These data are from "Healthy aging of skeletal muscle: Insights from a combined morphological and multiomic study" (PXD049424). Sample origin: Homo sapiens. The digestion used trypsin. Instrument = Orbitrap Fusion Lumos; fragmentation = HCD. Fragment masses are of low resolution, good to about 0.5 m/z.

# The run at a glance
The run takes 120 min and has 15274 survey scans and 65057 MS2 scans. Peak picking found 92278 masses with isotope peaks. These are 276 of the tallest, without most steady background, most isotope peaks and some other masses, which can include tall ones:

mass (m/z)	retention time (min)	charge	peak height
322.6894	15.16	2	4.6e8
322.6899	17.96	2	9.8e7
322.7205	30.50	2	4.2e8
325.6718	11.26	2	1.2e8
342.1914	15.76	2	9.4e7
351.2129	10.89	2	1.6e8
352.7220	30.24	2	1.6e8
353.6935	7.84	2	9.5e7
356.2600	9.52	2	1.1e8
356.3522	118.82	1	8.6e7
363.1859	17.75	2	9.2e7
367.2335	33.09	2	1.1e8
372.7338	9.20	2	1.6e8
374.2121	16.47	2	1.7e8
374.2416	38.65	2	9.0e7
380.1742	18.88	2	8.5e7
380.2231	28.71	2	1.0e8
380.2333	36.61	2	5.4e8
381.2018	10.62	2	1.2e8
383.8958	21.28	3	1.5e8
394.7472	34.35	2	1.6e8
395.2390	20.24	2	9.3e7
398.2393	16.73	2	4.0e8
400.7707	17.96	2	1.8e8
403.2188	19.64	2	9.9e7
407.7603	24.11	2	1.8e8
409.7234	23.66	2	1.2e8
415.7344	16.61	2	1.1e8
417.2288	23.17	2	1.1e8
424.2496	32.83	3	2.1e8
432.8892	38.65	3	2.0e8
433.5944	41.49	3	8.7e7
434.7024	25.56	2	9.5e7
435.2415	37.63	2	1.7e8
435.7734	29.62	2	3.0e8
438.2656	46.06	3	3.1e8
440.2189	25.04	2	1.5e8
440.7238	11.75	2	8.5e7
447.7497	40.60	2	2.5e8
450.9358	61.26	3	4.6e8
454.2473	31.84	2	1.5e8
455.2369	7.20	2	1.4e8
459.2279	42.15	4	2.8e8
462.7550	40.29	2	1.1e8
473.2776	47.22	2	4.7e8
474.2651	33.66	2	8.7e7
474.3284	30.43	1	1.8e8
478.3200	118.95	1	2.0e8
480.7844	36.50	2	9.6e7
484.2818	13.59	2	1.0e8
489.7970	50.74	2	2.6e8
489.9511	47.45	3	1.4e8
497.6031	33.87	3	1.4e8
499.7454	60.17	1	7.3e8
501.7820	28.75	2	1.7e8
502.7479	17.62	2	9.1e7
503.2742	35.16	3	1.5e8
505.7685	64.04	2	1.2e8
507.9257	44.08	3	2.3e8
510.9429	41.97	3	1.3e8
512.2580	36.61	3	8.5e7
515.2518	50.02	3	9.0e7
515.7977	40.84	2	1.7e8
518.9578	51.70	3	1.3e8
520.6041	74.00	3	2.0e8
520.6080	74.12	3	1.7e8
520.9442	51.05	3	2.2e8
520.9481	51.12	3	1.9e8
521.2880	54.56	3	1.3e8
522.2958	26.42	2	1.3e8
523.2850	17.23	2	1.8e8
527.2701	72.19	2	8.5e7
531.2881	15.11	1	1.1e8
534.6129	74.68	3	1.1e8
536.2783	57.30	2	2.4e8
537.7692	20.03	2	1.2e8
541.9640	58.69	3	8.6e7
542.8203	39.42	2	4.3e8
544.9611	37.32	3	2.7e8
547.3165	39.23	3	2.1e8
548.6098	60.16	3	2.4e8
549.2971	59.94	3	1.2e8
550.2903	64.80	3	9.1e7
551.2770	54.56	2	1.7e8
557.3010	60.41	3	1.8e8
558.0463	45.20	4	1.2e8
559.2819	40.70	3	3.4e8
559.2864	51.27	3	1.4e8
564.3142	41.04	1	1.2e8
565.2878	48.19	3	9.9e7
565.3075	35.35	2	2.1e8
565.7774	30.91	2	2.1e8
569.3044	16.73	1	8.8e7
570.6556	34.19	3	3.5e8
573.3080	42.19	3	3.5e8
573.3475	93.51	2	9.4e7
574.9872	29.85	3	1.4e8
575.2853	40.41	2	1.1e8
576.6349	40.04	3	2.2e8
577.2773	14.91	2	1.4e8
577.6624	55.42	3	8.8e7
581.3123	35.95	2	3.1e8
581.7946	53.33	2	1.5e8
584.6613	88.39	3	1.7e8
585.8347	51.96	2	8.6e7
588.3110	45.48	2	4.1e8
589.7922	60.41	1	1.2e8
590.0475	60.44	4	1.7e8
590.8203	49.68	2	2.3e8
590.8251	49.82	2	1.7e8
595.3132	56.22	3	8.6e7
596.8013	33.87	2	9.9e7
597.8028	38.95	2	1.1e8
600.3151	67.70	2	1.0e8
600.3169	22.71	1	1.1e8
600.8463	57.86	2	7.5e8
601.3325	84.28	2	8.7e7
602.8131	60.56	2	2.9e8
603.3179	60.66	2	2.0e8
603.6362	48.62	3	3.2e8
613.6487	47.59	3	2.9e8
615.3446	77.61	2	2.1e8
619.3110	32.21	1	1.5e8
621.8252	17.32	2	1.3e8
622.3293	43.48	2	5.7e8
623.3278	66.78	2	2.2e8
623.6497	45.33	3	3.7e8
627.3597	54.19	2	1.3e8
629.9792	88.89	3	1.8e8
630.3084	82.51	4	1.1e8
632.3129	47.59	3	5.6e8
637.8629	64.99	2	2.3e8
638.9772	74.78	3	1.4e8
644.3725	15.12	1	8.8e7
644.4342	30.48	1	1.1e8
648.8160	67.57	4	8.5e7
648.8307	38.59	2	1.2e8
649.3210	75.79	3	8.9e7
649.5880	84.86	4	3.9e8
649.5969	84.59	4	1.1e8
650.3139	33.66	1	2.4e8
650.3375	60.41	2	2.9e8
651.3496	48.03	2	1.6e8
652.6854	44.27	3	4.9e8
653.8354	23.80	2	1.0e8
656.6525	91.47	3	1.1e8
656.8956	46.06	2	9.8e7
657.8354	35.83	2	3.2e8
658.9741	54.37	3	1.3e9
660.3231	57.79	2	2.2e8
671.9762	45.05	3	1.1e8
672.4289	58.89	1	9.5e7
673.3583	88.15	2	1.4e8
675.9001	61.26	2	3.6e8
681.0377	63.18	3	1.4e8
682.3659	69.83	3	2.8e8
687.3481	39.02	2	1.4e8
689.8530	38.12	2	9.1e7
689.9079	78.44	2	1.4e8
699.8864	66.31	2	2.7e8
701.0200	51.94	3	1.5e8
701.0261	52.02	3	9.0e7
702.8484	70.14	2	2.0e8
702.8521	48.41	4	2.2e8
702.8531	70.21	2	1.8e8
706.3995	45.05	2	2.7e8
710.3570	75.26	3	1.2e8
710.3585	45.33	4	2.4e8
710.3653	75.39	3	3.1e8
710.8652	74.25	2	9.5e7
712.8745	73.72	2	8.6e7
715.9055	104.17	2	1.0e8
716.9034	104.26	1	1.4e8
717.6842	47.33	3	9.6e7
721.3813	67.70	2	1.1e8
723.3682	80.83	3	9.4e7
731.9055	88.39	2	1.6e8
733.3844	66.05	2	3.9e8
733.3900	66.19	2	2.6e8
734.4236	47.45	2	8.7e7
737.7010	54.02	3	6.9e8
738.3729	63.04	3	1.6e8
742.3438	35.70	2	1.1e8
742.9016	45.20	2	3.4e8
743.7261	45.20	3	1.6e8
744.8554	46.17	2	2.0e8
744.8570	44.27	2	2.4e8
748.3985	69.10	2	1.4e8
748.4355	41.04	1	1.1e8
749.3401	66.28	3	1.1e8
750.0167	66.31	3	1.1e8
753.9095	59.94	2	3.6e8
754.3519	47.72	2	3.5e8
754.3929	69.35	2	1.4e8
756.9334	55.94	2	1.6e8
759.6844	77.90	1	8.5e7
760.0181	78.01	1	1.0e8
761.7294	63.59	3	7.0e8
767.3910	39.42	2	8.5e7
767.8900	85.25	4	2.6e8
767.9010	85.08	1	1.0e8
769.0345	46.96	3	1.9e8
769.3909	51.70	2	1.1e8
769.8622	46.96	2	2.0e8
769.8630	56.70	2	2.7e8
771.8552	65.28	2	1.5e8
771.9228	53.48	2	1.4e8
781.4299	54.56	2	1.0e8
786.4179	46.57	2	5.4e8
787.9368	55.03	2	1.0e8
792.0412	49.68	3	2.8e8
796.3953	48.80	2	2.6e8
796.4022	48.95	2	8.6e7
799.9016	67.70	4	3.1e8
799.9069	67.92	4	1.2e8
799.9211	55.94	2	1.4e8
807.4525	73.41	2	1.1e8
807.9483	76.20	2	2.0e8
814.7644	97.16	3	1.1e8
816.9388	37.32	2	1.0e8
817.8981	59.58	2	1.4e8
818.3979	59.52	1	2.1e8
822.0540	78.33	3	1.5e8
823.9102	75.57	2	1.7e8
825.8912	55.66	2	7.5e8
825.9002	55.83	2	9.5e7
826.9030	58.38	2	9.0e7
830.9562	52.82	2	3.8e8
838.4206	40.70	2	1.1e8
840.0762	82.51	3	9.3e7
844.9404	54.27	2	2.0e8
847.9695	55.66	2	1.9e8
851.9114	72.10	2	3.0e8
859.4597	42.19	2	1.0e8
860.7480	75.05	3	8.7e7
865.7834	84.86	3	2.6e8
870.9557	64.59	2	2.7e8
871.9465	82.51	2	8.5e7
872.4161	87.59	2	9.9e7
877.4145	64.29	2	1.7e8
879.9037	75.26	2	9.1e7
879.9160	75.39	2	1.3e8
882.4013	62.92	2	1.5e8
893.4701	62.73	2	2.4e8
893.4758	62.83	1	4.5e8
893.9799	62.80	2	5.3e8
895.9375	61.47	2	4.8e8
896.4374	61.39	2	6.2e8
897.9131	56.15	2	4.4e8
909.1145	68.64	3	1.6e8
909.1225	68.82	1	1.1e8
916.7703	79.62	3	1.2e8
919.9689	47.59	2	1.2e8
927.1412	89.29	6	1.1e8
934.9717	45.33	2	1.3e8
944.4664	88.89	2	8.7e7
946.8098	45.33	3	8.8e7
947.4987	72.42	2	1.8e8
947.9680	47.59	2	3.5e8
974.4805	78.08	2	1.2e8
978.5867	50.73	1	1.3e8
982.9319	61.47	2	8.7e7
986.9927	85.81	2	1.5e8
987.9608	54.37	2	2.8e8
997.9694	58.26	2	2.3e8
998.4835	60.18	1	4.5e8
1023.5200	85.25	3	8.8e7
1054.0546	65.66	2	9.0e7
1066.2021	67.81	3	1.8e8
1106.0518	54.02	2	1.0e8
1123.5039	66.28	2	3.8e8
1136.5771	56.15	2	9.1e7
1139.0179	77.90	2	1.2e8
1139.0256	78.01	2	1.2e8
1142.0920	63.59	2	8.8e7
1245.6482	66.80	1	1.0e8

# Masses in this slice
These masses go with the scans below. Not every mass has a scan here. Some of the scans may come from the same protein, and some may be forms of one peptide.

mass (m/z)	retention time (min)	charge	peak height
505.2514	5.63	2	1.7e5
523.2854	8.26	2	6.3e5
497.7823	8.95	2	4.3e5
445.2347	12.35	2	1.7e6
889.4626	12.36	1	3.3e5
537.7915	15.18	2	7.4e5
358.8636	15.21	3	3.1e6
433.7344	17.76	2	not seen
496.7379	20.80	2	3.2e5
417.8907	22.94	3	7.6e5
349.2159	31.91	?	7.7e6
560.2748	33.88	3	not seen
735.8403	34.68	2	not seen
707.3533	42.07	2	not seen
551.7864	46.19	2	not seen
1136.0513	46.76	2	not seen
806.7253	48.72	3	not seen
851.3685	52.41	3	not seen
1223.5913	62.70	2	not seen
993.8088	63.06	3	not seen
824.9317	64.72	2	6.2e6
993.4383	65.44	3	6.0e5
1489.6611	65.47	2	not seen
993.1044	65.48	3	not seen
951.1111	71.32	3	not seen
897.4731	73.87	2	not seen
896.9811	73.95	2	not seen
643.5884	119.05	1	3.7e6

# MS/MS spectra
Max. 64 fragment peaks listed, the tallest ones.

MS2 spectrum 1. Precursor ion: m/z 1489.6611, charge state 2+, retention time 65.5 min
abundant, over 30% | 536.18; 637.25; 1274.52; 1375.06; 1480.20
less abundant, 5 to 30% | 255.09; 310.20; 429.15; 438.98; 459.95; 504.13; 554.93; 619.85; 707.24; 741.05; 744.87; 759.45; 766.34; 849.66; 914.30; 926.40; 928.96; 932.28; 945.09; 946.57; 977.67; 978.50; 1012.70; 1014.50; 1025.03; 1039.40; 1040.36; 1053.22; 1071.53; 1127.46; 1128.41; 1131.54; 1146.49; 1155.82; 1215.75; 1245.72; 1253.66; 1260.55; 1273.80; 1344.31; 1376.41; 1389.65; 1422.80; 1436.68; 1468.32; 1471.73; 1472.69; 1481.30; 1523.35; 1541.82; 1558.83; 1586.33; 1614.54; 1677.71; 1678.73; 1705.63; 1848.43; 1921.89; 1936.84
Peak identities: 310.20 y2 +YK | 438.98 y3 +E | 637.25 y5 +TP | 766.34 y6 +E | 1273.80 y10 | 1436.68 y11 +Y | 1677.71 y13 +QI | 926.40 b7 | 1541.82 b12 | 1039.40 b8-H2O | 1040.36 b8-NH3 | 536.18 y4 or b4 | 1480.20 precursor-H2O^2
Leading candidate: YQEDFENMKDQIYFMQTETPEYK selected as M+1 (toss-up); YQEDFENMKDQ[+0.9840]IYFMQTETPEYK (long shot); YQEDFENMKDQIYFMQ[+0.9840]TETPEYK (long shot)

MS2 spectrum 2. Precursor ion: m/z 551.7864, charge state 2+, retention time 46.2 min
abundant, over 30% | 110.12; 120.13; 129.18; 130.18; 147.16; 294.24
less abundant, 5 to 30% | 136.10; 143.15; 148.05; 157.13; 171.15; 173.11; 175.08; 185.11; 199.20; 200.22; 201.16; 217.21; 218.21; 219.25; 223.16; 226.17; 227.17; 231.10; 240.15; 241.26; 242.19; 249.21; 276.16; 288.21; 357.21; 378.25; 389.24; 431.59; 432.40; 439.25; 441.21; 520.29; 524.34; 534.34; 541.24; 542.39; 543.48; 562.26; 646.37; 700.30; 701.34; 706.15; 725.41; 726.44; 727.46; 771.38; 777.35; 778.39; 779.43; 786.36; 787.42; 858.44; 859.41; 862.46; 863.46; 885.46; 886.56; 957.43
Peak identities: 147.16 y1 +K | 218.21 y2 +A | 562.26 y5 +MNV | 725.41 y6 +Y | 862.46 y7 +H | 241.26 b2 +[+27.9949]-LV | 378.25 b3 +H | 541.24 b4 +Y | 786.36 b6 +MN | 885.46 b7 +V | 129.18 y1-H2O | 200.22 y2-H2O | 201.16 y2-NH3 | 223.16 b2-H2O | 110.12 H immonium | 136.10 Y immonium | 787.42 b6 M+1 | 863.46 y7 M+1
Leading candidate: [+27.9949]-LVHYMNVAK (likely)

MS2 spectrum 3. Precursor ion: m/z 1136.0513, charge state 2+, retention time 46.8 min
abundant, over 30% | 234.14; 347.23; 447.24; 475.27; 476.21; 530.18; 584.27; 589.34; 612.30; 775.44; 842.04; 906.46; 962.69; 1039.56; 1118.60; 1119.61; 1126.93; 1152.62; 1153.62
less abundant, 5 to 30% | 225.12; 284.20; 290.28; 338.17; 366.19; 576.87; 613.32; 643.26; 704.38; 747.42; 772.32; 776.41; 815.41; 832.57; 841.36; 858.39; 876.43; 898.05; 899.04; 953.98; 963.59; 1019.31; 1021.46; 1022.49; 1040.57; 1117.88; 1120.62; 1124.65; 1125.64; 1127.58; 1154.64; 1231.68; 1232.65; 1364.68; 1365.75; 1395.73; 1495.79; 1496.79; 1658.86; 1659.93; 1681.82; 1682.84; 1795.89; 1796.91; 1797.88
Peak identities: 234.14 y2 +SK | 347.23 y3 +L | 589.34 y5 +LE | 704.38 y6 +D | 906.46 y8 +AM | 1118.60 y10 +PD | 1231.68 y11 +L | 1495.79 y13 +TY | 1658.86 y14 +Y | 1795.89 y15 +H | 225.12 b2 +HS | 338.17 b3 +L | 475.27 b4 +H | 612.30 b5 +H | 775.44 b6 +Y | 876.43 b7 +T | 1039.56 b8 +Y | 1152.62 b9 +L | 576.87 b9^2 | 1364.68 b11 +PD | 1681.82 b14 +AMD | 841.36 b14^2 | 898.05 b15^2 +L | 962.69 b16^2 +E | 858.39 b7-H2O | 447.24 a4 | 584.27 a5 | 747.42 a6 | 1021.46 y9 or b8-H2O | 1126.93 precursor-H2O^2 | 613.32 b5 M+1 | 776.41 b6 M+1 | 1040.57 b8 M+1 | 1119.61 y10 M+1 | 1153.62 b9 M+1 | 1232.65 y11 M+1 | 1365.75 b11 M+1 | 1496.79 y13 M+1 | 1659.93 y14 M+1 | 1796.91 y15 M+1
Leading candidate: HSLHHYTYLPDAMDLELSK selected as M+1 (near certain)

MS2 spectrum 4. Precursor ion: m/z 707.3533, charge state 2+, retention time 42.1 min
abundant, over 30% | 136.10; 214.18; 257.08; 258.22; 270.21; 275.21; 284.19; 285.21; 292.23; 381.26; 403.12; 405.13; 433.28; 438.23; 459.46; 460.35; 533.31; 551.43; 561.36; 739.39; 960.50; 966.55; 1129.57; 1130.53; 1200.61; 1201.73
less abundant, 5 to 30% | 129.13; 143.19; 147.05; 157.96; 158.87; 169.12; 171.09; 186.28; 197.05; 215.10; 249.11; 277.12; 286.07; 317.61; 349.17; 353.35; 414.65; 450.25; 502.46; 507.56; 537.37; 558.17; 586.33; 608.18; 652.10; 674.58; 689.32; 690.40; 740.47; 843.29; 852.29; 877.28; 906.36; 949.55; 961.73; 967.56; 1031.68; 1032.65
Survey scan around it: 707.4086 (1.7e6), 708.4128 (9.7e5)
Peak identities: 147.05 y1 +K | 537.37 y4 +NLY | 739.39 y6 +SD | 966.55 y8 +NL | 1129.57 y9 +Y | 1200.61 y10 +A | 214.18 b2 +VN | 285.21 b3 +A | 129.13 y1-H2O | 292.23 y2-H2O | 197.05 b2-NH3 | 186.28 a2 | 257.08 a3 | 136.10 Y immonium | 740.47 y6 M+1 | 967.56 y8 M+1 | 1130.53 y9 M+1 | 1201.73 y10 M+1
Leading candidate: VNAYNLSDNLYK (near certain)

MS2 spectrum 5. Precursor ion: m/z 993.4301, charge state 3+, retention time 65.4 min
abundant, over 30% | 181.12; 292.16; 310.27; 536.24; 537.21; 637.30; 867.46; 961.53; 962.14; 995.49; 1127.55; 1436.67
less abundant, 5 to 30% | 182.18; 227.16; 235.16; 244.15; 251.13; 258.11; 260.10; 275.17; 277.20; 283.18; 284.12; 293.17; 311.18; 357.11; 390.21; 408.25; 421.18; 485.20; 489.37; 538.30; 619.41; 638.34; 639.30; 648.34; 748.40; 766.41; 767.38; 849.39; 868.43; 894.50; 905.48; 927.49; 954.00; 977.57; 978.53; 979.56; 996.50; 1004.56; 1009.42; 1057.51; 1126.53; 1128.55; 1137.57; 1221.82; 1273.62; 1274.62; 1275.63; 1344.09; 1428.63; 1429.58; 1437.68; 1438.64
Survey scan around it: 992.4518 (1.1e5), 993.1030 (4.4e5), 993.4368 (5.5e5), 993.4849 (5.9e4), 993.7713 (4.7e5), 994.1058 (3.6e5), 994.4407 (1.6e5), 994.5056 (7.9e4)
Peak identities: 310.27 y2 +YK | 637.30 y5 +TPE | 766.41 y6 +E | 867.46 y7 +T | 995.49 y8 +Q | 1126.53 y9 +M | 1273.62 y10 +F | 1436.67 y11 +Y | 961.53 y15^2 | 1344.09 y21^2 | 292.16 b2 +YQ | 421.18 b3 +E | 1057.51 b8 | 619.41 y5-H2O | 748.40 y6-H2O | 849.39 y7-H2O | 977.57 y8-H2O | 275.17 b2-NH3 | 536.24 b4 or y4 | 868.43 y7 M+1 | 996.50 y8 M+1 | 1437.68 y11 M+1
Leading candidate: YQEDFENMKDQ[+0.9840]IYFMQTETPEYK (toss-up); YQEDFEN[+0.9840]MKDQIYFMQTETPEYK (long shot); YQEDFENMKDQIYFMQ[+0.9840]TETPEYK (long shot)

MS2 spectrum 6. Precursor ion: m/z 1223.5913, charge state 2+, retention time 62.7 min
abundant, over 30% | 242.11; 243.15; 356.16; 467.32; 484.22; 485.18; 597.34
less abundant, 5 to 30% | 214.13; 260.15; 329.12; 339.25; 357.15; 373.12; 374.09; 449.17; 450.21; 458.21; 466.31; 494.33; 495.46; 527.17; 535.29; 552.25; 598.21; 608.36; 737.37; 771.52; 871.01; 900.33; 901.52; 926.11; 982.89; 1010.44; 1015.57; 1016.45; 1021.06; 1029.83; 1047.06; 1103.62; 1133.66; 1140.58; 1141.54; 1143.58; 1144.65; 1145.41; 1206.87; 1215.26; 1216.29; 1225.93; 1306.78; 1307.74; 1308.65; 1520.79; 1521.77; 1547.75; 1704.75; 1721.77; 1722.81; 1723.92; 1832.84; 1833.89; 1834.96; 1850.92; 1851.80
Peak identities: 260.15 y2 +LK | 494.33 y4 +SF | 608.36 y5 +N | 771.52 y6 +Y | 900.33 y7 +E | 1015.57 y8 +D | 1143.58 y9 +K | 1721.77 y14 | 242.11 b2 +[+27.9949]-NV | 356.16 b3 +N | 484.22 b4 +Q | 597.34 b5 +I | 1140.58 b10 | 1704.75 y14-NH3 | 1832.84 y15-NH3 | 339.25 b3-NH3 | 466.31 b4-H2O | 467.32 b4-NH3 | 214.13 a2 | 357.15 b3 M+1 | 485.18 b4 M+1
Leading candidate: [+27.9949]-NVNQIQSDNVYKDEYNSFLK (very likely)

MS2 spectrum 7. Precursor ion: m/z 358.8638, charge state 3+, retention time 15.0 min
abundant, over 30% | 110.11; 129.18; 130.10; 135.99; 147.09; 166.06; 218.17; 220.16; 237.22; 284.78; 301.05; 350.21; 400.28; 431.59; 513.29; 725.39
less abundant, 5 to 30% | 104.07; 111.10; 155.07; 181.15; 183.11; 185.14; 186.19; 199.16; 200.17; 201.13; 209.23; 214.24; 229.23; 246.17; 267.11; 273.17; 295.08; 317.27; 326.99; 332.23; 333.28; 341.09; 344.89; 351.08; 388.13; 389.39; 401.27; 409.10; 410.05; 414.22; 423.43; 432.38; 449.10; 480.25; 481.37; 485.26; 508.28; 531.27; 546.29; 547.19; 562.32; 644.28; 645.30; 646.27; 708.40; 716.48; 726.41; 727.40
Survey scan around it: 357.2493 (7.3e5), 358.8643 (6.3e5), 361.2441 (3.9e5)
Peak identities: 147.09 y1 +K | 218.17 y2 +A | 317.27 y3 +V | 562.32 y5 +MN | 725.39 y6 +Y | 431.59 y7^2 +H | 350.21 b3 +LVH | 513.29 b4 +Y | 644.28 b5 +M | 129.18 y1-H2O | 200.17 y2-H2O | 332.23 b3-H2O | 185.14 a2 | 104.07 M immonium | 110.11 H immonium | 135.99 Y immonium | 351.08 b3 M+1 | 726.41 y6 M+1
Leading candidate: LVHYMNVAK (near certain)

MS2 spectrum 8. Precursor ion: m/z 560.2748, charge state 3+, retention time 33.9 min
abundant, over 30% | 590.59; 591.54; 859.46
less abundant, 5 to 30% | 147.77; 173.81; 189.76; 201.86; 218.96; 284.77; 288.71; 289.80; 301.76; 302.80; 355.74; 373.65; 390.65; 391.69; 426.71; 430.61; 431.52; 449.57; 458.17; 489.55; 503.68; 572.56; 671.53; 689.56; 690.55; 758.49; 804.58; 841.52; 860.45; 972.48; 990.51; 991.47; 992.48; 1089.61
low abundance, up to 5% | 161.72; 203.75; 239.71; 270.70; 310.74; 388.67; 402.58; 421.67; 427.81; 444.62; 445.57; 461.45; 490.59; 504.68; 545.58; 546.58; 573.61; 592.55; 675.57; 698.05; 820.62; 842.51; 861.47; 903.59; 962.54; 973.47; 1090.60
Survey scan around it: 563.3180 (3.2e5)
Peak identities: 390.65 y4 | 503.68 y5 +I | 590.59 y6 +S | 689.56 y7 +V | 820.62 y8 +M | 489.55 b4 | 859.46 b8 | 430.61 b8^2 | 990.51 b9 +M | 841.52 b8-H2O | 572.56 y6-H2O or b5-H2O | 391.69 y4 M+1 | 490.59 b4 M+1 | 504.68 y5 M+1 | 591.54 y6 M+1 | 690.55 y7 M+1 | 842.51 b8-H2O M+1 | 860.45 b8 M+1 | 991.47 b9 M+1
Leading candidate: TSYHTPGDMVSITAAK (near certain)

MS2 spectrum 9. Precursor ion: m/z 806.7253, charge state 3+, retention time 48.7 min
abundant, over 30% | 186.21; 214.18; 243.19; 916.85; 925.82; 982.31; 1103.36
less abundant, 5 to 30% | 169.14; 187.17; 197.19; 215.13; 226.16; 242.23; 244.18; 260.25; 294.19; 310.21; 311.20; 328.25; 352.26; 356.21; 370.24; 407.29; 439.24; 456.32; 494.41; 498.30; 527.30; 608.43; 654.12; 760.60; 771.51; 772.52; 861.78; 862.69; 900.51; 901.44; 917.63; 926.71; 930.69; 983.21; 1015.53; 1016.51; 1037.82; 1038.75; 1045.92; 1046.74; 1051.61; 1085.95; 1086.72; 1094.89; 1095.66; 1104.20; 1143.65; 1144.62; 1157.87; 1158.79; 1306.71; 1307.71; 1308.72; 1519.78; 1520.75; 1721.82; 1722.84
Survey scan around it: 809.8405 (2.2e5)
Relative to scan 6, the neutral mass is about 28.01 Da lighter. Recurring here: that scan's y2, y4, y5, y6, y7, y8, y9 and y14. Shifted by that mass: scan 6's b2 to 214.18, b3 to 328.25, b4 to 456.32.
Peak identities: 260.25 y2 +LK | 407.29 y3 +F | 494.41 y4 +S | 608.43 y5 +N | 771.51 y6 +Y | 900.51 y7 +E | 1015.53 y8 +D | 1143.65 y9 +K | 1306.71 y10 +Y | 654.12 y10^2 | 1519.78 y12 +NV | 760.60 y12^2 | 1721.82 y14 +SD | 861.78 y14^2 | 925.82 y15^2 +Q | 982.31 y16^2 +I | 1045.92 y17^2 +Q | 1103.36 y18^2 +N | 214.18 b2 +NV | 328.25 b3 +N | 456.32 b4 +Q | 242.23 y2-H2O | 243.19 y2-NH3 | 197.19 b2-NH3 | 310.21 b3-H2O | 311.20 b3-NH3 | 439.24 b4-NH3 | 186.21 a2 | 772.52 y6 M+1 | 901.44 y7 M+1 | 1016.51 y8 M+1 | 1144.62 y9 M+1 | 1307.71 y10 M+1 | 1520.75 y12 M+1 | 1722.84 y14 M+1
Leading candidate: NVNQIQSDNVYKDEYNSFLK (near certain)

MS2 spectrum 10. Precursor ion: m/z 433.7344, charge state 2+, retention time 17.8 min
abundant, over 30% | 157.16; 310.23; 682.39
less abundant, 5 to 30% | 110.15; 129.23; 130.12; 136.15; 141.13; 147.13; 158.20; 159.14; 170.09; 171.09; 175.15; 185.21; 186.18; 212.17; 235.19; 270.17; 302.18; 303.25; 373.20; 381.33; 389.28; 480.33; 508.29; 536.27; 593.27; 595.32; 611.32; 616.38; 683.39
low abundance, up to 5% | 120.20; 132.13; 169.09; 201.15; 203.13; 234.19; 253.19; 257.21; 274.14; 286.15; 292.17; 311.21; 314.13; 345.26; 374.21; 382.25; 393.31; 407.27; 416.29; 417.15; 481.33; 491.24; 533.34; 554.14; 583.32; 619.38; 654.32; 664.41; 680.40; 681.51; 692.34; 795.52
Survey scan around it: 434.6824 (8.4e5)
Peak identities: 147.13 y1 +K | 310.23 y2 +Y | 381.33 y3 +A | 480.33 y4 +V | 595.32 y5 +D | 682.39 y6 +S | 795.52 y7 +L | 185.21 b2 +AL | 129.23 y1-H2O | 292.17 y2-H2O | 664.41 y6-H2O | 389.28 y7-H2O^2 | 157.16 a2 | 136.15 Y immonium | 382.25 y3 M+1 | 481.33 y4 M+1 | 683.39 y6 M+1
Leading candidate: ALSDVAYK (near certain)

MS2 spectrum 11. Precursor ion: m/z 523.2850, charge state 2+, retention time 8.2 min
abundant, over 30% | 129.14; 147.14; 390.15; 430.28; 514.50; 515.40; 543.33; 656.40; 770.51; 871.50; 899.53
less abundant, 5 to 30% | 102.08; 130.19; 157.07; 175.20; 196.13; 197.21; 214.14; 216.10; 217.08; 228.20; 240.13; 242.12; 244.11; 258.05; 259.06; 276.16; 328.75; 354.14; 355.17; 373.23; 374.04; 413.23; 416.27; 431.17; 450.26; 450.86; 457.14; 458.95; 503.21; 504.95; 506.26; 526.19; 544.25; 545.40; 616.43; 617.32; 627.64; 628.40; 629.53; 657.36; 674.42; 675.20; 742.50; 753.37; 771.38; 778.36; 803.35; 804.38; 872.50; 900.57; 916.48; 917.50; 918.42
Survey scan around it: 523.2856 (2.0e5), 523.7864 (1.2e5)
Peak identities: 147.14 y1 +K | 276.16 y2 +E | 390.15 y3 +N | 503.21 y4 +L | 616.43 y5 +I | 228.20 b2 +RA | 430.28 b4 +SD | 543.33 b5 +I | 656.40 b6 +L | 328.75 b6^2 | 770.51 b7 +N | 899.53 b8 +E | 450.26 b8^2 | 373.23 y3-NH3 | 413.23 b4-NH3 | 526.19 b5-NH3 | 753.37 b7-NH3 | 628.40 a6 | 742.50 a7 | 129.14 a1 or y1-H2O | 514.50 precursor-H2O^2 | 431.17 b4 M+1 | 544.25 b5 M+1 | 617.32 y5 M+1 | 657.36 b6 M+1 | 771.38 b7 M+1 | 900.57 b8 M+1
Leading candidate: RASDILNEK (near certain)

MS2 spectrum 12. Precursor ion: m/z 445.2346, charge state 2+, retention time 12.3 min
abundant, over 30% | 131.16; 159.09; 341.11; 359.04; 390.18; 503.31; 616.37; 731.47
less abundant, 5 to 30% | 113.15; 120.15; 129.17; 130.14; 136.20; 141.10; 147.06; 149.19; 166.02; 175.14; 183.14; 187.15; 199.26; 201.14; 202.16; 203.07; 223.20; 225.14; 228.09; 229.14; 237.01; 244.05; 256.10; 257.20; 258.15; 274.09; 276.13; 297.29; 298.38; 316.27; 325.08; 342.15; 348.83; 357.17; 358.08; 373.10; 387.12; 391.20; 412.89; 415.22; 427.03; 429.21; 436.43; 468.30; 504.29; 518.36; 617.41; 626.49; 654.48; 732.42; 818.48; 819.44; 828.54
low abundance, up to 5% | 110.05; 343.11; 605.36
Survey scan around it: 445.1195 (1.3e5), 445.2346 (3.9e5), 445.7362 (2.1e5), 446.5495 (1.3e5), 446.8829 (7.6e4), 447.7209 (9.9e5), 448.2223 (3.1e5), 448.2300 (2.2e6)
Compared with scan 11, the neutral mass is about 156.10 Da lighter. Recurring here: that scan's y1, y2, y3, y4 and y5. Moved by the same mass: scan 11's b4 to 274.09 (b3 here), b5 to 387.12 (b4 here).
Peak identities: 147.06 y1 +K | 276.13 y2 +E | 390.18 y3 +N | 503.31 y4 +L | 616.37 y5 +I | 731.47 y6 +D | 818.48 y7 +S | 159.09 b2 +AS | 274.09 b3 +D | 387.12 b4 +I | 129.17 y1-H2O | 258.15 y2-H2O | 373.10 y3-NH3 | 141.10 b2-H2O | 256.10 b3-H2O | 131.16 a2 | 391.20 y3 M+1 | 504.29 y4 M+1 | 617.41 y5 M+1 | 732.42 y6 M+1 | 819.44 y7 M+1
Leading candidate: ASDILNEK (near certain)

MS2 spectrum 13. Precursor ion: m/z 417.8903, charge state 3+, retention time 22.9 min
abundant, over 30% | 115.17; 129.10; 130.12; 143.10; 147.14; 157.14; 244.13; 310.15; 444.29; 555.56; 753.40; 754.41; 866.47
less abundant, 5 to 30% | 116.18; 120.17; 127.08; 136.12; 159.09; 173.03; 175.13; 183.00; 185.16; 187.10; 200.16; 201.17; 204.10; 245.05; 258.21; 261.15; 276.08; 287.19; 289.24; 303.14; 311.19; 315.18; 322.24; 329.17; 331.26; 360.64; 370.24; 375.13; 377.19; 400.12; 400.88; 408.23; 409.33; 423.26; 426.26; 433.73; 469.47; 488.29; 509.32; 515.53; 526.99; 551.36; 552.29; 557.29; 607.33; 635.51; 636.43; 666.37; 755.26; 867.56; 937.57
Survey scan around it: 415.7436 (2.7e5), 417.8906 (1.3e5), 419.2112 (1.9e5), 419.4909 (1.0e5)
Peak identities: 147.14 y1 +K | 310.15 y2 +Y | 423.26 y3 +L | 551.36 y4 +K | 666.37 y5 +D | 753.40 y6 +S | 377.19 y6^2 | 866.47 y7 +L | 433.73 y7^2 | 937.57 y8 +A | 469.47 y8^2 | 526.99 y9^2 +D | 555.56 y10^2 +G | 143.10 b2 +AA | 200.16 b3 +G | 315.18 b4 +D | 129.10 y1-H2O | 115.17 a2 | 136.12 Y immonium | 754.41 y6 M+1 | 867.56 y7 M+1
Leading candidate: AAGDALSDKLYK (near certain)

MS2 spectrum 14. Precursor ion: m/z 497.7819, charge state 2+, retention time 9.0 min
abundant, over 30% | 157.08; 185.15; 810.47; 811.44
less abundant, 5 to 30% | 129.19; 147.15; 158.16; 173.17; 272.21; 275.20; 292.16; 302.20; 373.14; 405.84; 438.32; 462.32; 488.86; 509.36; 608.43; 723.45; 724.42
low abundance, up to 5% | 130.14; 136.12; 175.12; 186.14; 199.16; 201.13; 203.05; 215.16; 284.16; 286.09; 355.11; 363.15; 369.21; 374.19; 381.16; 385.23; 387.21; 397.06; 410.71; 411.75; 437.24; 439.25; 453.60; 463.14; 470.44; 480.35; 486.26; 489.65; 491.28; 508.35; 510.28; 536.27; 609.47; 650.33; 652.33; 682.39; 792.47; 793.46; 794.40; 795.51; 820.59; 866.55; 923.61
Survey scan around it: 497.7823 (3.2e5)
Against scan 10, this peptide measures about 128.10 Da heavier. The peaks in common include that scan's b2 and y1. Moved by the same mass: scan 10's y2 to 438.32 (y3 here), y3 to 509.36 (y4 here), y4 to 608.43 (y5 here), y5 to 723.45 (y6 here), y6 to 810.47 (y7 here).
Peak identities: 147.15 y1 +K | 275.20 y2 +K | 438.32 y3 +Y | 509.36 y4 +A | 608.43 y5 +V | 723.45 y6 +D | 810.47 y7 +S | 405.84 y7^2 | 923.61 y8 +L | 462.32 y8^2 | 185.15 b2 +AL | 272.21 b3 +S | 387.21 b4 +D | 486.26 b5 +V | 129.19 y1-H2O | 792.47 y7-H2O | 369.21 b4-H2O | 157.08 a2 | 488.86 precursor-H2O^2 | 136.12 Y immonium | 439.25 y3 M+1 | 510.28 y4 M+1 | 609.47 y5 M+1 | 724.42 y6 M+1 | 811.44 y7 M+1
Leading candidate: ALSDVAYKK (near certain)

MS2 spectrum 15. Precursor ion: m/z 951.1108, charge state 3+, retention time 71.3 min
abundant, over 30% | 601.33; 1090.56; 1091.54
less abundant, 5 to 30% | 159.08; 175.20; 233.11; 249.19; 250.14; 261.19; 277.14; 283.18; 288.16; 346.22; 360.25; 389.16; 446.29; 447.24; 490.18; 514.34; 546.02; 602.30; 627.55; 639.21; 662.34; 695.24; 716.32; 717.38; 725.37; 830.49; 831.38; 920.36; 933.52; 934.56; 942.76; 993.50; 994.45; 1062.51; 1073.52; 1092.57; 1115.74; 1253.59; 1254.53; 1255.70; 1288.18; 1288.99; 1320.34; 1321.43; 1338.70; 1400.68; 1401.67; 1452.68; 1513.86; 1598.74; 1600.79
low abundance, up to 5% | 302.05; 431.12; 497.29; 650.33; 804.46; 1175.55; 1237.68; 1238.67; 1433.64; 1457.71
Peak identities: 175.20 y1 +R | 288.16 y2 +L | 514.34 y4 +PE | 601.33 y5 +S | 716.32 y6 +D | 830.49 y7 +N | 993.50 y8 +Y | 1090.56 y9 +P | 546.02 y9^2 | 1253.59 y10 +Y | 627.55 y10^2 | 1400.68 y11 +F | 1513.86 y12 +L | 1600.79 y13 +S | 1115.74 y18^2 | 1237.68 y20^2 +ED | 1288.18 y21^2 +T | 277.14 b2 +LY | 1338.70 b11 | 1598.74 b13 +LF | 1073.52 y9-NH3 | 360.25 b3-H2O | 1433.64 b12-H2O | 249.19 a2 | 159.08 W immonium | 602.30 y5 M+1 | 831.38 y7 M+1 | 994.45 y8 M+1 | 1091.54 y9 M+1 | 1254.53 y10 M+1 | 1401.67 y11 M+1
Leading candidate: LYTEDWEADKSLFYPYNDSPELR (near certain)

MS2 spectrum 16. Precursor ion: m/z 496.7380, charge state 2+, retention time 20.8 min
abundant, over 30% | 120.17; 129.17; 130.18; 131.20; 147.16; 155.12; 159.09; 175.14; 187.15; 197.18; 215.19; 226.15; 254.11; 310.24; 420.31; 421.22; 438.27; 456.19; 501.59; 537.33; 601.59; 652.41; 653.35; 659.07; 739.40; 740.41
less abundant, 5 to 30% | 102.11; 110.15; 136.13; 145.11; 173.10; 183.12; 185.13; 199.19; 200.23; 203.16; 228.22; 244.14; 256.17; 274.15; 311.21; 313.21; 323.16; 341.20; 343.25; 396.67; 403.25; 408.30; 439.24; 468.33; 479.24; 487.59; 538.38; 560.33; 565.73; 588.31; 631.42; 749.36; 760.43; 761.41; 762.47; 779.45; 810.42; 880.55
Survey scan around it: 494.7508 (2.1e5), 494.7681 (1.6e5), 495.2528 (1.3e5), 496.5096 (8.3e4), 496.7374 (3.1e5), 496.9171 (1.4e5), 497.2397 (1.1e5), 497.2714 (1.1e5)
Peak identities: 147.16 y1 +K | 310.24 y2 +Y | 438.27 y3 +Q | 537.33 y4 +V | 652.41 y5 +D | 739.40 y6 +S | 810.42 y7 +A | 183.12 b2 +[-17.0265]-QA | 254.11 b3 +A | 341.20 b4 +S | 456.19 b5 +D | 129.17 y1-H2O | 420.31 y3-H2O | 323.16 b4-H2O | 155.12 a2 | 226.15 a3 | 313.21 a4 | 136.13 Y immonium | 439.24 y3 M+1 | 538.38 y4 M+1 | 653.35 y5 M+1 | 740.41 y6 M+1
Leading candidate: [-17.0265]-QAASDVQYK (near certain)

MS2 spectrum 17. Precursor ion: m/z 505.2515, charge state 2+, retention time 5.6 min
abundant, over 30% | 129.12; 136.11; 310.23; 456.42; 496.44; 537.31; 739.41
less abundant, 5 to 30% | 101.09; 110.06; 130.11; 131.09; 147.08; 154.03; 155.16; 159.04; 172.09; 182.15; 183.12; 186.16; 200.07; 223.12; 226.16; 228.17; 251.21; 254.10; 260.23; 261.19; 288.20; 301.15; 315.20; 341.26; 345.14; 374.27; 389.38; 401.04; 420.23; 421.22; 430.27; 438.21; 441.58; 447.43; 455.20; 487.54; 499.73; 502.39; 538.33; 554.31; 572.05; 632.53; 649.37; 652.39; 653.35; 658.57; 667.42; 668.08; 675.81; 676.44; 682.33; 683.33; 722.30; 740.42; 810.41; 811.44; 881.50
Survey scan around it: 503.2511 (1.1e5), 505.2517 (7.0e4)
Relative to scan 16, the neutral mass is about 17.03 Da heavier. Shared peaks include that scan's y1, y2, y3, y4, y5, y6 and y7. Moved by the same mass: scan 16's b2 to 200.07.
Peak identities: 147.08 y1 +K | 310.23 y2 +Y | 438.21 y3 +Q | 537.31 y4 +V | 652.39 y5 +D | 739.41 y6 +S | 810.41 y7 +A | 881.50 y8 +A | 200.07 b2 +QA | 129.12 y1-H2O | 420.23 y3-H2O | 421.22 y3-NH3 | 722.30 y6-NH3 | 182.15 b2-H2O | 254.10 b3-NH3 | 455.20 b5-H2O | 554.31 b6-H2O | 682.33 b7-H2O | 101.09 a1 | 172.09 a2 | 496.44 precursor-H2O^2 | 136.11 Y immonium | 538.33 y4 M+1 | 653.35 y5 M+1 | 740.42 y6 M+1 | 811.44 y7 M+1
Leading candidate: QAASDVQYK (near certain)

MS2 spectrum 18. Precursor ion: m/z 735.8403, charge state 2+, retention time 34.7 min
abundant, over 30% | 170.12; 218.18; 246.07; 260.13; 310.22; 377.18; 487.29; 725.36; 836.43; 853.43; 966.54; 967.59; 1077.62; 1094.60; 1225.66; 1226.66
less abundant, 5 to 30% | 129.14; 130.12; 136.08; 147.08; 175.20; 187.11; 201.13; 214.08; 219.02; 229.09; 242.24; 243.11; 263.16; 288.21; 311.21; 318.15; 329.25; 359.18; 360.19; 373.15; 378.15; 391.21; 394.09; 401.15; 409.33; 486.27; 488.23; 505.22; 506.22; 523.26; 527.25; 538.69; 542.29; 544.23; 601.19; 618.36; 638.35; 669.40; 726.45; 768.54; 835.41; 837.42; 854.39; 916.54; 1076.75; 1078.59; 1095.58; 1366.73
Peak identities: 147.08 y1 +K | 310.22 y2 +Y | 409.33 y3 +V | 523.26 y4 +N | 638.35 y5 +D | 725.36 y6 +S | 853.43 y7 +Q | 966.54 y8 +I | 1094.60 y9 +Q | 1225.66 y10 +M | 246.07 b2 +NM | 377.18 b3 +M | 505.22 b4 +Q | 618.36 b5 +I | 129.14 y1-H2O | 391.21 y3-H2O | 835.41 y7-H2O | 836.43 y7-NH3 | 229.09 b2-NH3 | 359.18 b3-H2O | 360.19 b3-NH3 | 487.29 b4-H2O | 601.19 b5-NH3 | 218.18 a2 | 136.08 Y immonium | 378.15 b3 M+1 | 726.45 y6 M+1 | 837.42 y7-NH3 M+1 | 854.39 y7 M+1 | 967.59 y8 M+1 | 1095.58 y9 M+1 | 1226.66 y10 M+1
Leading candidate: NMMQIQSDNVYK (near certain)

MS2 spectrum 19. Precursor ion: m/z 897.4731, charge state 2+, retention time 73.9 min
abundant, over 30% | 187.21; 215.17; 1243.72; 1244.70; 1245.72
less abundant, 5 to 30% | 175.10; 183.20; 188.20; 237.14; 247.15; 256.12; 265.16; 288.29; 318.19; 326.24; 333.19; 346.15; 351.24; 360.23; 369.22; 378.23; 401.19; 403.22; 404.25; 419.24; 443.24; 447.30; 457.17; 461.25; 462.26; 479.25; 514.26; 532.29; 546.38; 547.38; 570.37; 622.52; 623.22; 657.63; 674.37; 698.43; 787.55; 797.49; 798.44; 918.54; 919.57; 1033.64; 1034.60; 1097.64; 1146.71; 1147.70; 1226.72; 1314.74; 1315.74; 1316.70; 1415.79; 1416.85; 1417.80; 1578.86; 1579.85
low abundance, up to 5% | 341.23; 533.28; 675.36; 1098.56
Peak identities: 346.15 y3 +QAK | 447.30 y4 +T | 546.38 y5 +V | 674.37 y6 +Q | 787.55 y7 +L | 918.54 y8 +M | 1033.64 y9 +D | 1146.71 y10 +L | 1243.72 y11 +P | 622.52 y11^2 | 1314.74 y12 +A | 1415.79 y13 +T | 1578.86 y14 +Y | 215.17 b2 +TI | 378.23 b3 +Y | 479.25 b4 +T | 1226.72 y11-NH3 | 360.23 b3-H2O | 461.25 b4-H2O | 532.29 b5-H2O | 187.21 a2 | 547.38 y5 M+1 | 675.36 y6 M+1 | 919.57 y8 M+1 | 1034.60 y9 M+1 | 1244.70 y11 M+1
Leading candidate: TIYTAPLDMLQVTQAK selected as M+1 (toss-up); TIYTAPLDMLQ[+0.9840]VTQAK (long shot)

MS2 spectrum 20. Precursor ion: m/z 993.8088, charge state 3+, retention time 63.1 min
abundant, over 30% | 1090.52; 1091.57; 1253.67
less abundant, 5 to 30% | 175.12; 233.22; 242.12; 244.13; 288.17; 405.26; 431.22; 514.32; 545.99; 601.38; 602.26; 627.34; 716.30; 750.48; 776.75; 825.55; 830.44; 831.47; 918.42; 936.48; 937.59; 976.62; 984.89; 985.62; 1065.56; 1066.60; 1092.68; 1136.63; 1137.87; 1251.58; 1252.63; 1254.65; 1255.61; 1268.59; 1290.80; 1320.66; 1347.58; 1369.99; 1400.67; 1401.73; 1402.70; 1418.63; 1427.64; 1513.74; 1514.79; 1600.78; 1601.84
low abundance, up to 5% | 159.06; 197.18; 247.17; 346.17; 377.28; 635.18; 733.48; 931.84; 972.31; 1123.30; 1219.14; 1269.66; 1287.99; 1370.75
Relative to scan 15, the neutral mass is about 128.09 Da heavier. Recurring here: that scan's y7, y9, y9^2, y10, y10^2, y11, y12 and y13. Shifted by that mass: that scan's b2 to 405.26 (b3 here).
Peak identities: 175.12 y1 +R | 288.17 y2 +L | 514.32 y4 +PE | 601.38 y5 +S | 716.30 y6 +D | 830.44 y7 +N | 1090.52 y9 +PY | 545.99 y9^2 | 1253.67 y10 +Y | 627.34 y10^2 | 1400.67 y11 +F | 1513.74 y12 +L | 1600.78 y13 +S | 1369.99 y22^2 | 242.12 b2 +KL | 405.26 b3 +Y | 750.48 b6 +TED | 936.48 b7 +W | 1065.56 b8 +E | 1136.63 b9 +A | 1251.58 b10 +D | 918.42 b7-H2O | 984.89 b16-H2O^2 | 1066.60 b17-H2O^2 | 377.28 a3 | 159.06 W immonium | 602.26 y5 M+1 | 831.47 y7 M+1 | 1091.57 y9 M+1 | 1252.63 b10 M+1 | 1254.65 y10 M+1 | 1401.73 y11 M+1 | 1514.79 y12 M+1 | 1601.84 y13 M+1
Leading candidate: KLYTEDWEADKSLFYPYNDSPELR (near certain)

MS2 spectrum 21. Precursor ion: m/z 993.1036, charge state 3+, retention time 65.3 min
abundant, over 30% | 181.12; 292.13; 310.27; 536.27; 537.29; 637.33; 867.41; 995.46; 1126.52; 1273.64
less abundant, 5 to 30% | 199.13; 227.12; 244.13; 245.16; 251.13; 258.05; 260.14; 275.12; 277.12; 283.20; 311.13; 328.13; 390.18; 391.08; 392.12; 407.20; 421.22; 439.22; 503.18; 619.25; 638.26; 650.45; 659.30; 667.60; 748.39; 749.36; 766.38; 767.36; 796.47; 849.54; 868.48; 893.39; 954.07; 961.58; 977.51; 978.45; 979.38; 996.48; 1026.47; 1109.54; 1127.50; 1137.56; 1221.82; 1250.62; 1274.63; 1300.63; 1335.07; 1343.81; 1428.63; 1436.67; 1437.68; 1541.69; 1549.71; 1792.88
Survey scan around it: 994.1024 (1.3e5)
Peak identities: 310.27 y2 +YK | 439.22 y3 +E | 536.27 y4 +P | 637.33 y5 +T | 766.38 y6 +E | 867.41 y7 +T | 995.46 y8 +Q | 1126.52 y9 +M | 1273.64 y10 +F | 1436.67 y11 +Y | 1549.71 y12 +I | 1792.88 y14 +DQ | 1026.47 y16^2 +MK | 1343.81 y21^2 | 292.13 b2 +YQ | 421.22 b3 +E | 1300.63 b10 | 1428.63 b11 +Q | 1541.69 b12 +I | 619.25 y5-H2O | 748.39 y6-H2O | 977.51 y8-H2O | 978.45 y8-NH3 | 1109.54 y9-NH3 | 275.12 b2-NH3 | 1221.82 y19^2 or b19^2 | 537.29 y4 M+1 | 638.26 y5 M+1 | 767.36 y6 M+1 | 868.48 y7 M+1 | 979.38 y8-NH3 M+1 | 996.48 y8 M+1 | 1127.50 y9 M+1 | 1274.63 y10 M+1 | 1437.68 y11 M+1
Leading candidate: YQEDFENMKDQIYFMQTETPEYK (near certain)

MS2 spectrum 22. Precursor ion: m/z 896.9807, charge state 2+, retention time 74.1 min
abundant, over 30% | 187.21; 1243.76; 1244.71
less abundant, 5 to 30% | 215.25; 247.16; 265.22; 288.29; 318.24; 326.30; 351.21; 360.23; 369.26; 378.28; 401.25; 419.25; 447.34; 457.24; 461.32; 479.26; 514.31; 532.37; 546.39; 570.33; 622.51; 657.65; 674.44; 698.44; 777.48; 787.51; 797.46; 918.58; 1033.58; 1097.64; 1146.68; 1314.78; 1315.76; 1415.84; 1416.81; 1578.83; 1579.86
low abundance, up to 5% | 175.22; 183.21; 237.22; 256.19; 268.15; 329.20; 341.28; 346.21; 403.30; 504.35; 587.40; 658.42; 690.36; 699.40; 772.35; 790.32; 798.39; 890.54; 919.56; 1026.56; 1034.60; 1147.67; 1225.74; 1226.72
Peak identities: 346.21 y3 +QAK | 447.34 y4 +T | 546.39 y5 +V | 674.44 y6 +Q | 787.51 y7 +L | 918.58 y8 +M | 1033.58 y9 +D | 1146.68 y10 +L | 1243.76 y11 +P | 622.51 y11^2 | 1314.78 y12 +A | 1415.84 y13 +T | 1578.83 y14 +Y | 215.25 b2 +TI | 378.28 b3 +Y | 479.26 b4 +T | 329.20 y3-NH3 | 1225.74 y11-H2O | 360.23 b3-H2O | 461.32 b4-H2O | 532.37 b5-H2O | 187.21 a2 | 919.56 y8 M+1 | 1034.60 y9 M+1 | 1147.67 y10 M+1 | 1244.71 y11 M+1 | 1315.76 y12 M+1 | 1416.81 y13 M+1 | 1579.86 y14 M+1
Leading candidate: TIYTAPLDMLQVTQAK (near certain)

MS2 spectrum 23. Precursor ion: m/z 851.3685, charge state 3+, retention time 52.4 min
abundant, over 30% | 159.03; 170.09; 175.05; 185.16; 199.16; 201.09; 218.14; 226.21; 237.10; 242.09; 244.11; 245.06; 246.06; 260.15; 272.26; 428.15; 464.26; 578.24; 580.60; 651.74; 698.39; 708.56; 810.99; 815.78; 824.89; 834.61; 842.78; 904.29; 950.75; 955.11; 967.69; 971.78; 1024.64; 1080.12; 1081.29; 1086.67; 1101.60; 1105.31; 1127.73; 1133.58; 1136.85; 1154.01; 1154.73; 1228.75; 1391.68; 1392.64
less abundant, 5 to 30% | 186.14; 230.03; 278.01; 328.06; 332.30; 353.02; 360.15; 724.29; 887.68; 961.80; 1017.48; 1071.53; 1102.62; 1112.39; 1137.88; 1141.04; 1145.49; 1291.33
Against scan 18, this peptide measures about 1081.42 Da heavier. Recurring here: scan 18's b2. Shifted by that mass: that scan's y1 to 1228.75 (y9 here), y2 to 1391.68 (y10 here).
Peak identities: 278.01 y2 +MK | 464.26 y3 +W | 578.24 y4 +N | 1228.75 y9 | 1391.68 y10 +Y | 904.29 y14^2 | 967.69 y15^2 +Q | 1024.64 y16^2 +I | 1154.01 y18^2 +MQ | 246.06 b2 +NM | 260.15 y2-H2O | 360.15 b3-NH3 | 218.14 a2 | 1145.49 y18-NH3^2 or y18-H2O^2 | 159.03 W immonium
Leading candidate: NMMQIQSDNVYKEDYN[+0.9840]NWMK (likely); NMMQIQSDN[+0.9840]VYKEDYNNWMK (long shot)

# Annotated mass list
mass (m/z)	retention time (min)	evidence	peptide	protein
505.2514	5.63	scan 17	QAASDVQYK	NEB
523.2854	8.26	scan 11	RASDILNEK	NEB
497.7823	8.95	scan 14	ALSDVAYKK	NEB
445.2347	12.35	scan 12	ASDILNEK	NEB
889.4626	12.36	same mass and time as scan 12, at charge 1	ASDILNEK	NEB
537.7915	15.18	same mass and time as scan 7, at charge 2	LVHYMNVAK	NEB
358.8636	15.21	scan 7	LVHYMNVAK	NEB
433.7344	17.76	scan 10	ALSDVAYK	NEB
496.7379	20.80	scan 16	[-17.0265]-QAASDVQYK	NEB
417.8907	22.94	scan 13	AAGDALSDKLYK	NEB
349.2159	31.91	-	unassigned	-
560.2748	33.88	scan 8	TSYHTPGDMVSITAAK	NEB
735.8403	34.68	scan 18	NMMQIQSDNVYK	NEB
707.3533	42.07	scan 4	VNAYNLSDNLYK	NEB
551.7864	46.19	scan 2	[+27.9949]-LVHYMNVAK (uncertain)	NEB, if the peptide is right
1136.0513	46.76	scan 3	HSLHHYTYLPDAMDLELSK selected as M+1	NEB
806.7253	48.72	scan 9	NVNQIQSDNVYKDEYNSFLK	NEB
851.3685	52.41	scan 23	NMMQIQSDNVYKEDYN[+0.9840]NWMK (site uncertain)	NEB
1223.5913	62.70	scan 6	[+27.9949]-NVNQIQSDNVYKDEYNSFLK	NEB
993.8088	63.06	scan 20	KLYTEDWEADKSLFYPYNDSPELR	NEB
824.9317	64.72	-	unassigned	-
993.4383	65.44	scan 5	YQEDFENMKDQ[+0.9840]IYFMQTETPEYK (site uncertain)	NEB
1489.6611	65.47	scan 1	YQEDFENMKDQIYFMQTETPEYK selected as M+1 (uncertain)	NEB
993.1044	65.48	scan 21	YQEDFENMKDQIYFMQTETPEYK	NEB
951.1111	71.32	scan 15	LYTEDWEADKSLFYPYNDSPELR	NEB
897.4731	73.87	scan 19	TIYTAPLDMLQVTQAK selected as M+1 (only a guess)	NEB, if the peptide is right
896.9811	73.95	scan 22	TIYTAPLDMLQVTQAK	NEB
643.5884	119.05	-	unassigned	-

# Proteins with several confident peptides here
- Scans 1, 3, 4, 5, 6, 7, 8, 9, 10, 11, 12, 13, 14, 15, 16, 17, 18, 20, 21, 22 and 23: 17 peptides of Nebulin (NEB, P20929). These scans cover residues 205-228, 236-244, 312-334, 377-388, 551-562, 891-906, 974-982, 1081-1089, 1111-1119, 1163-1201, 1379-1394 and 1426-1445 of its 8525 residues. Scans 2 and 19 may belong here too.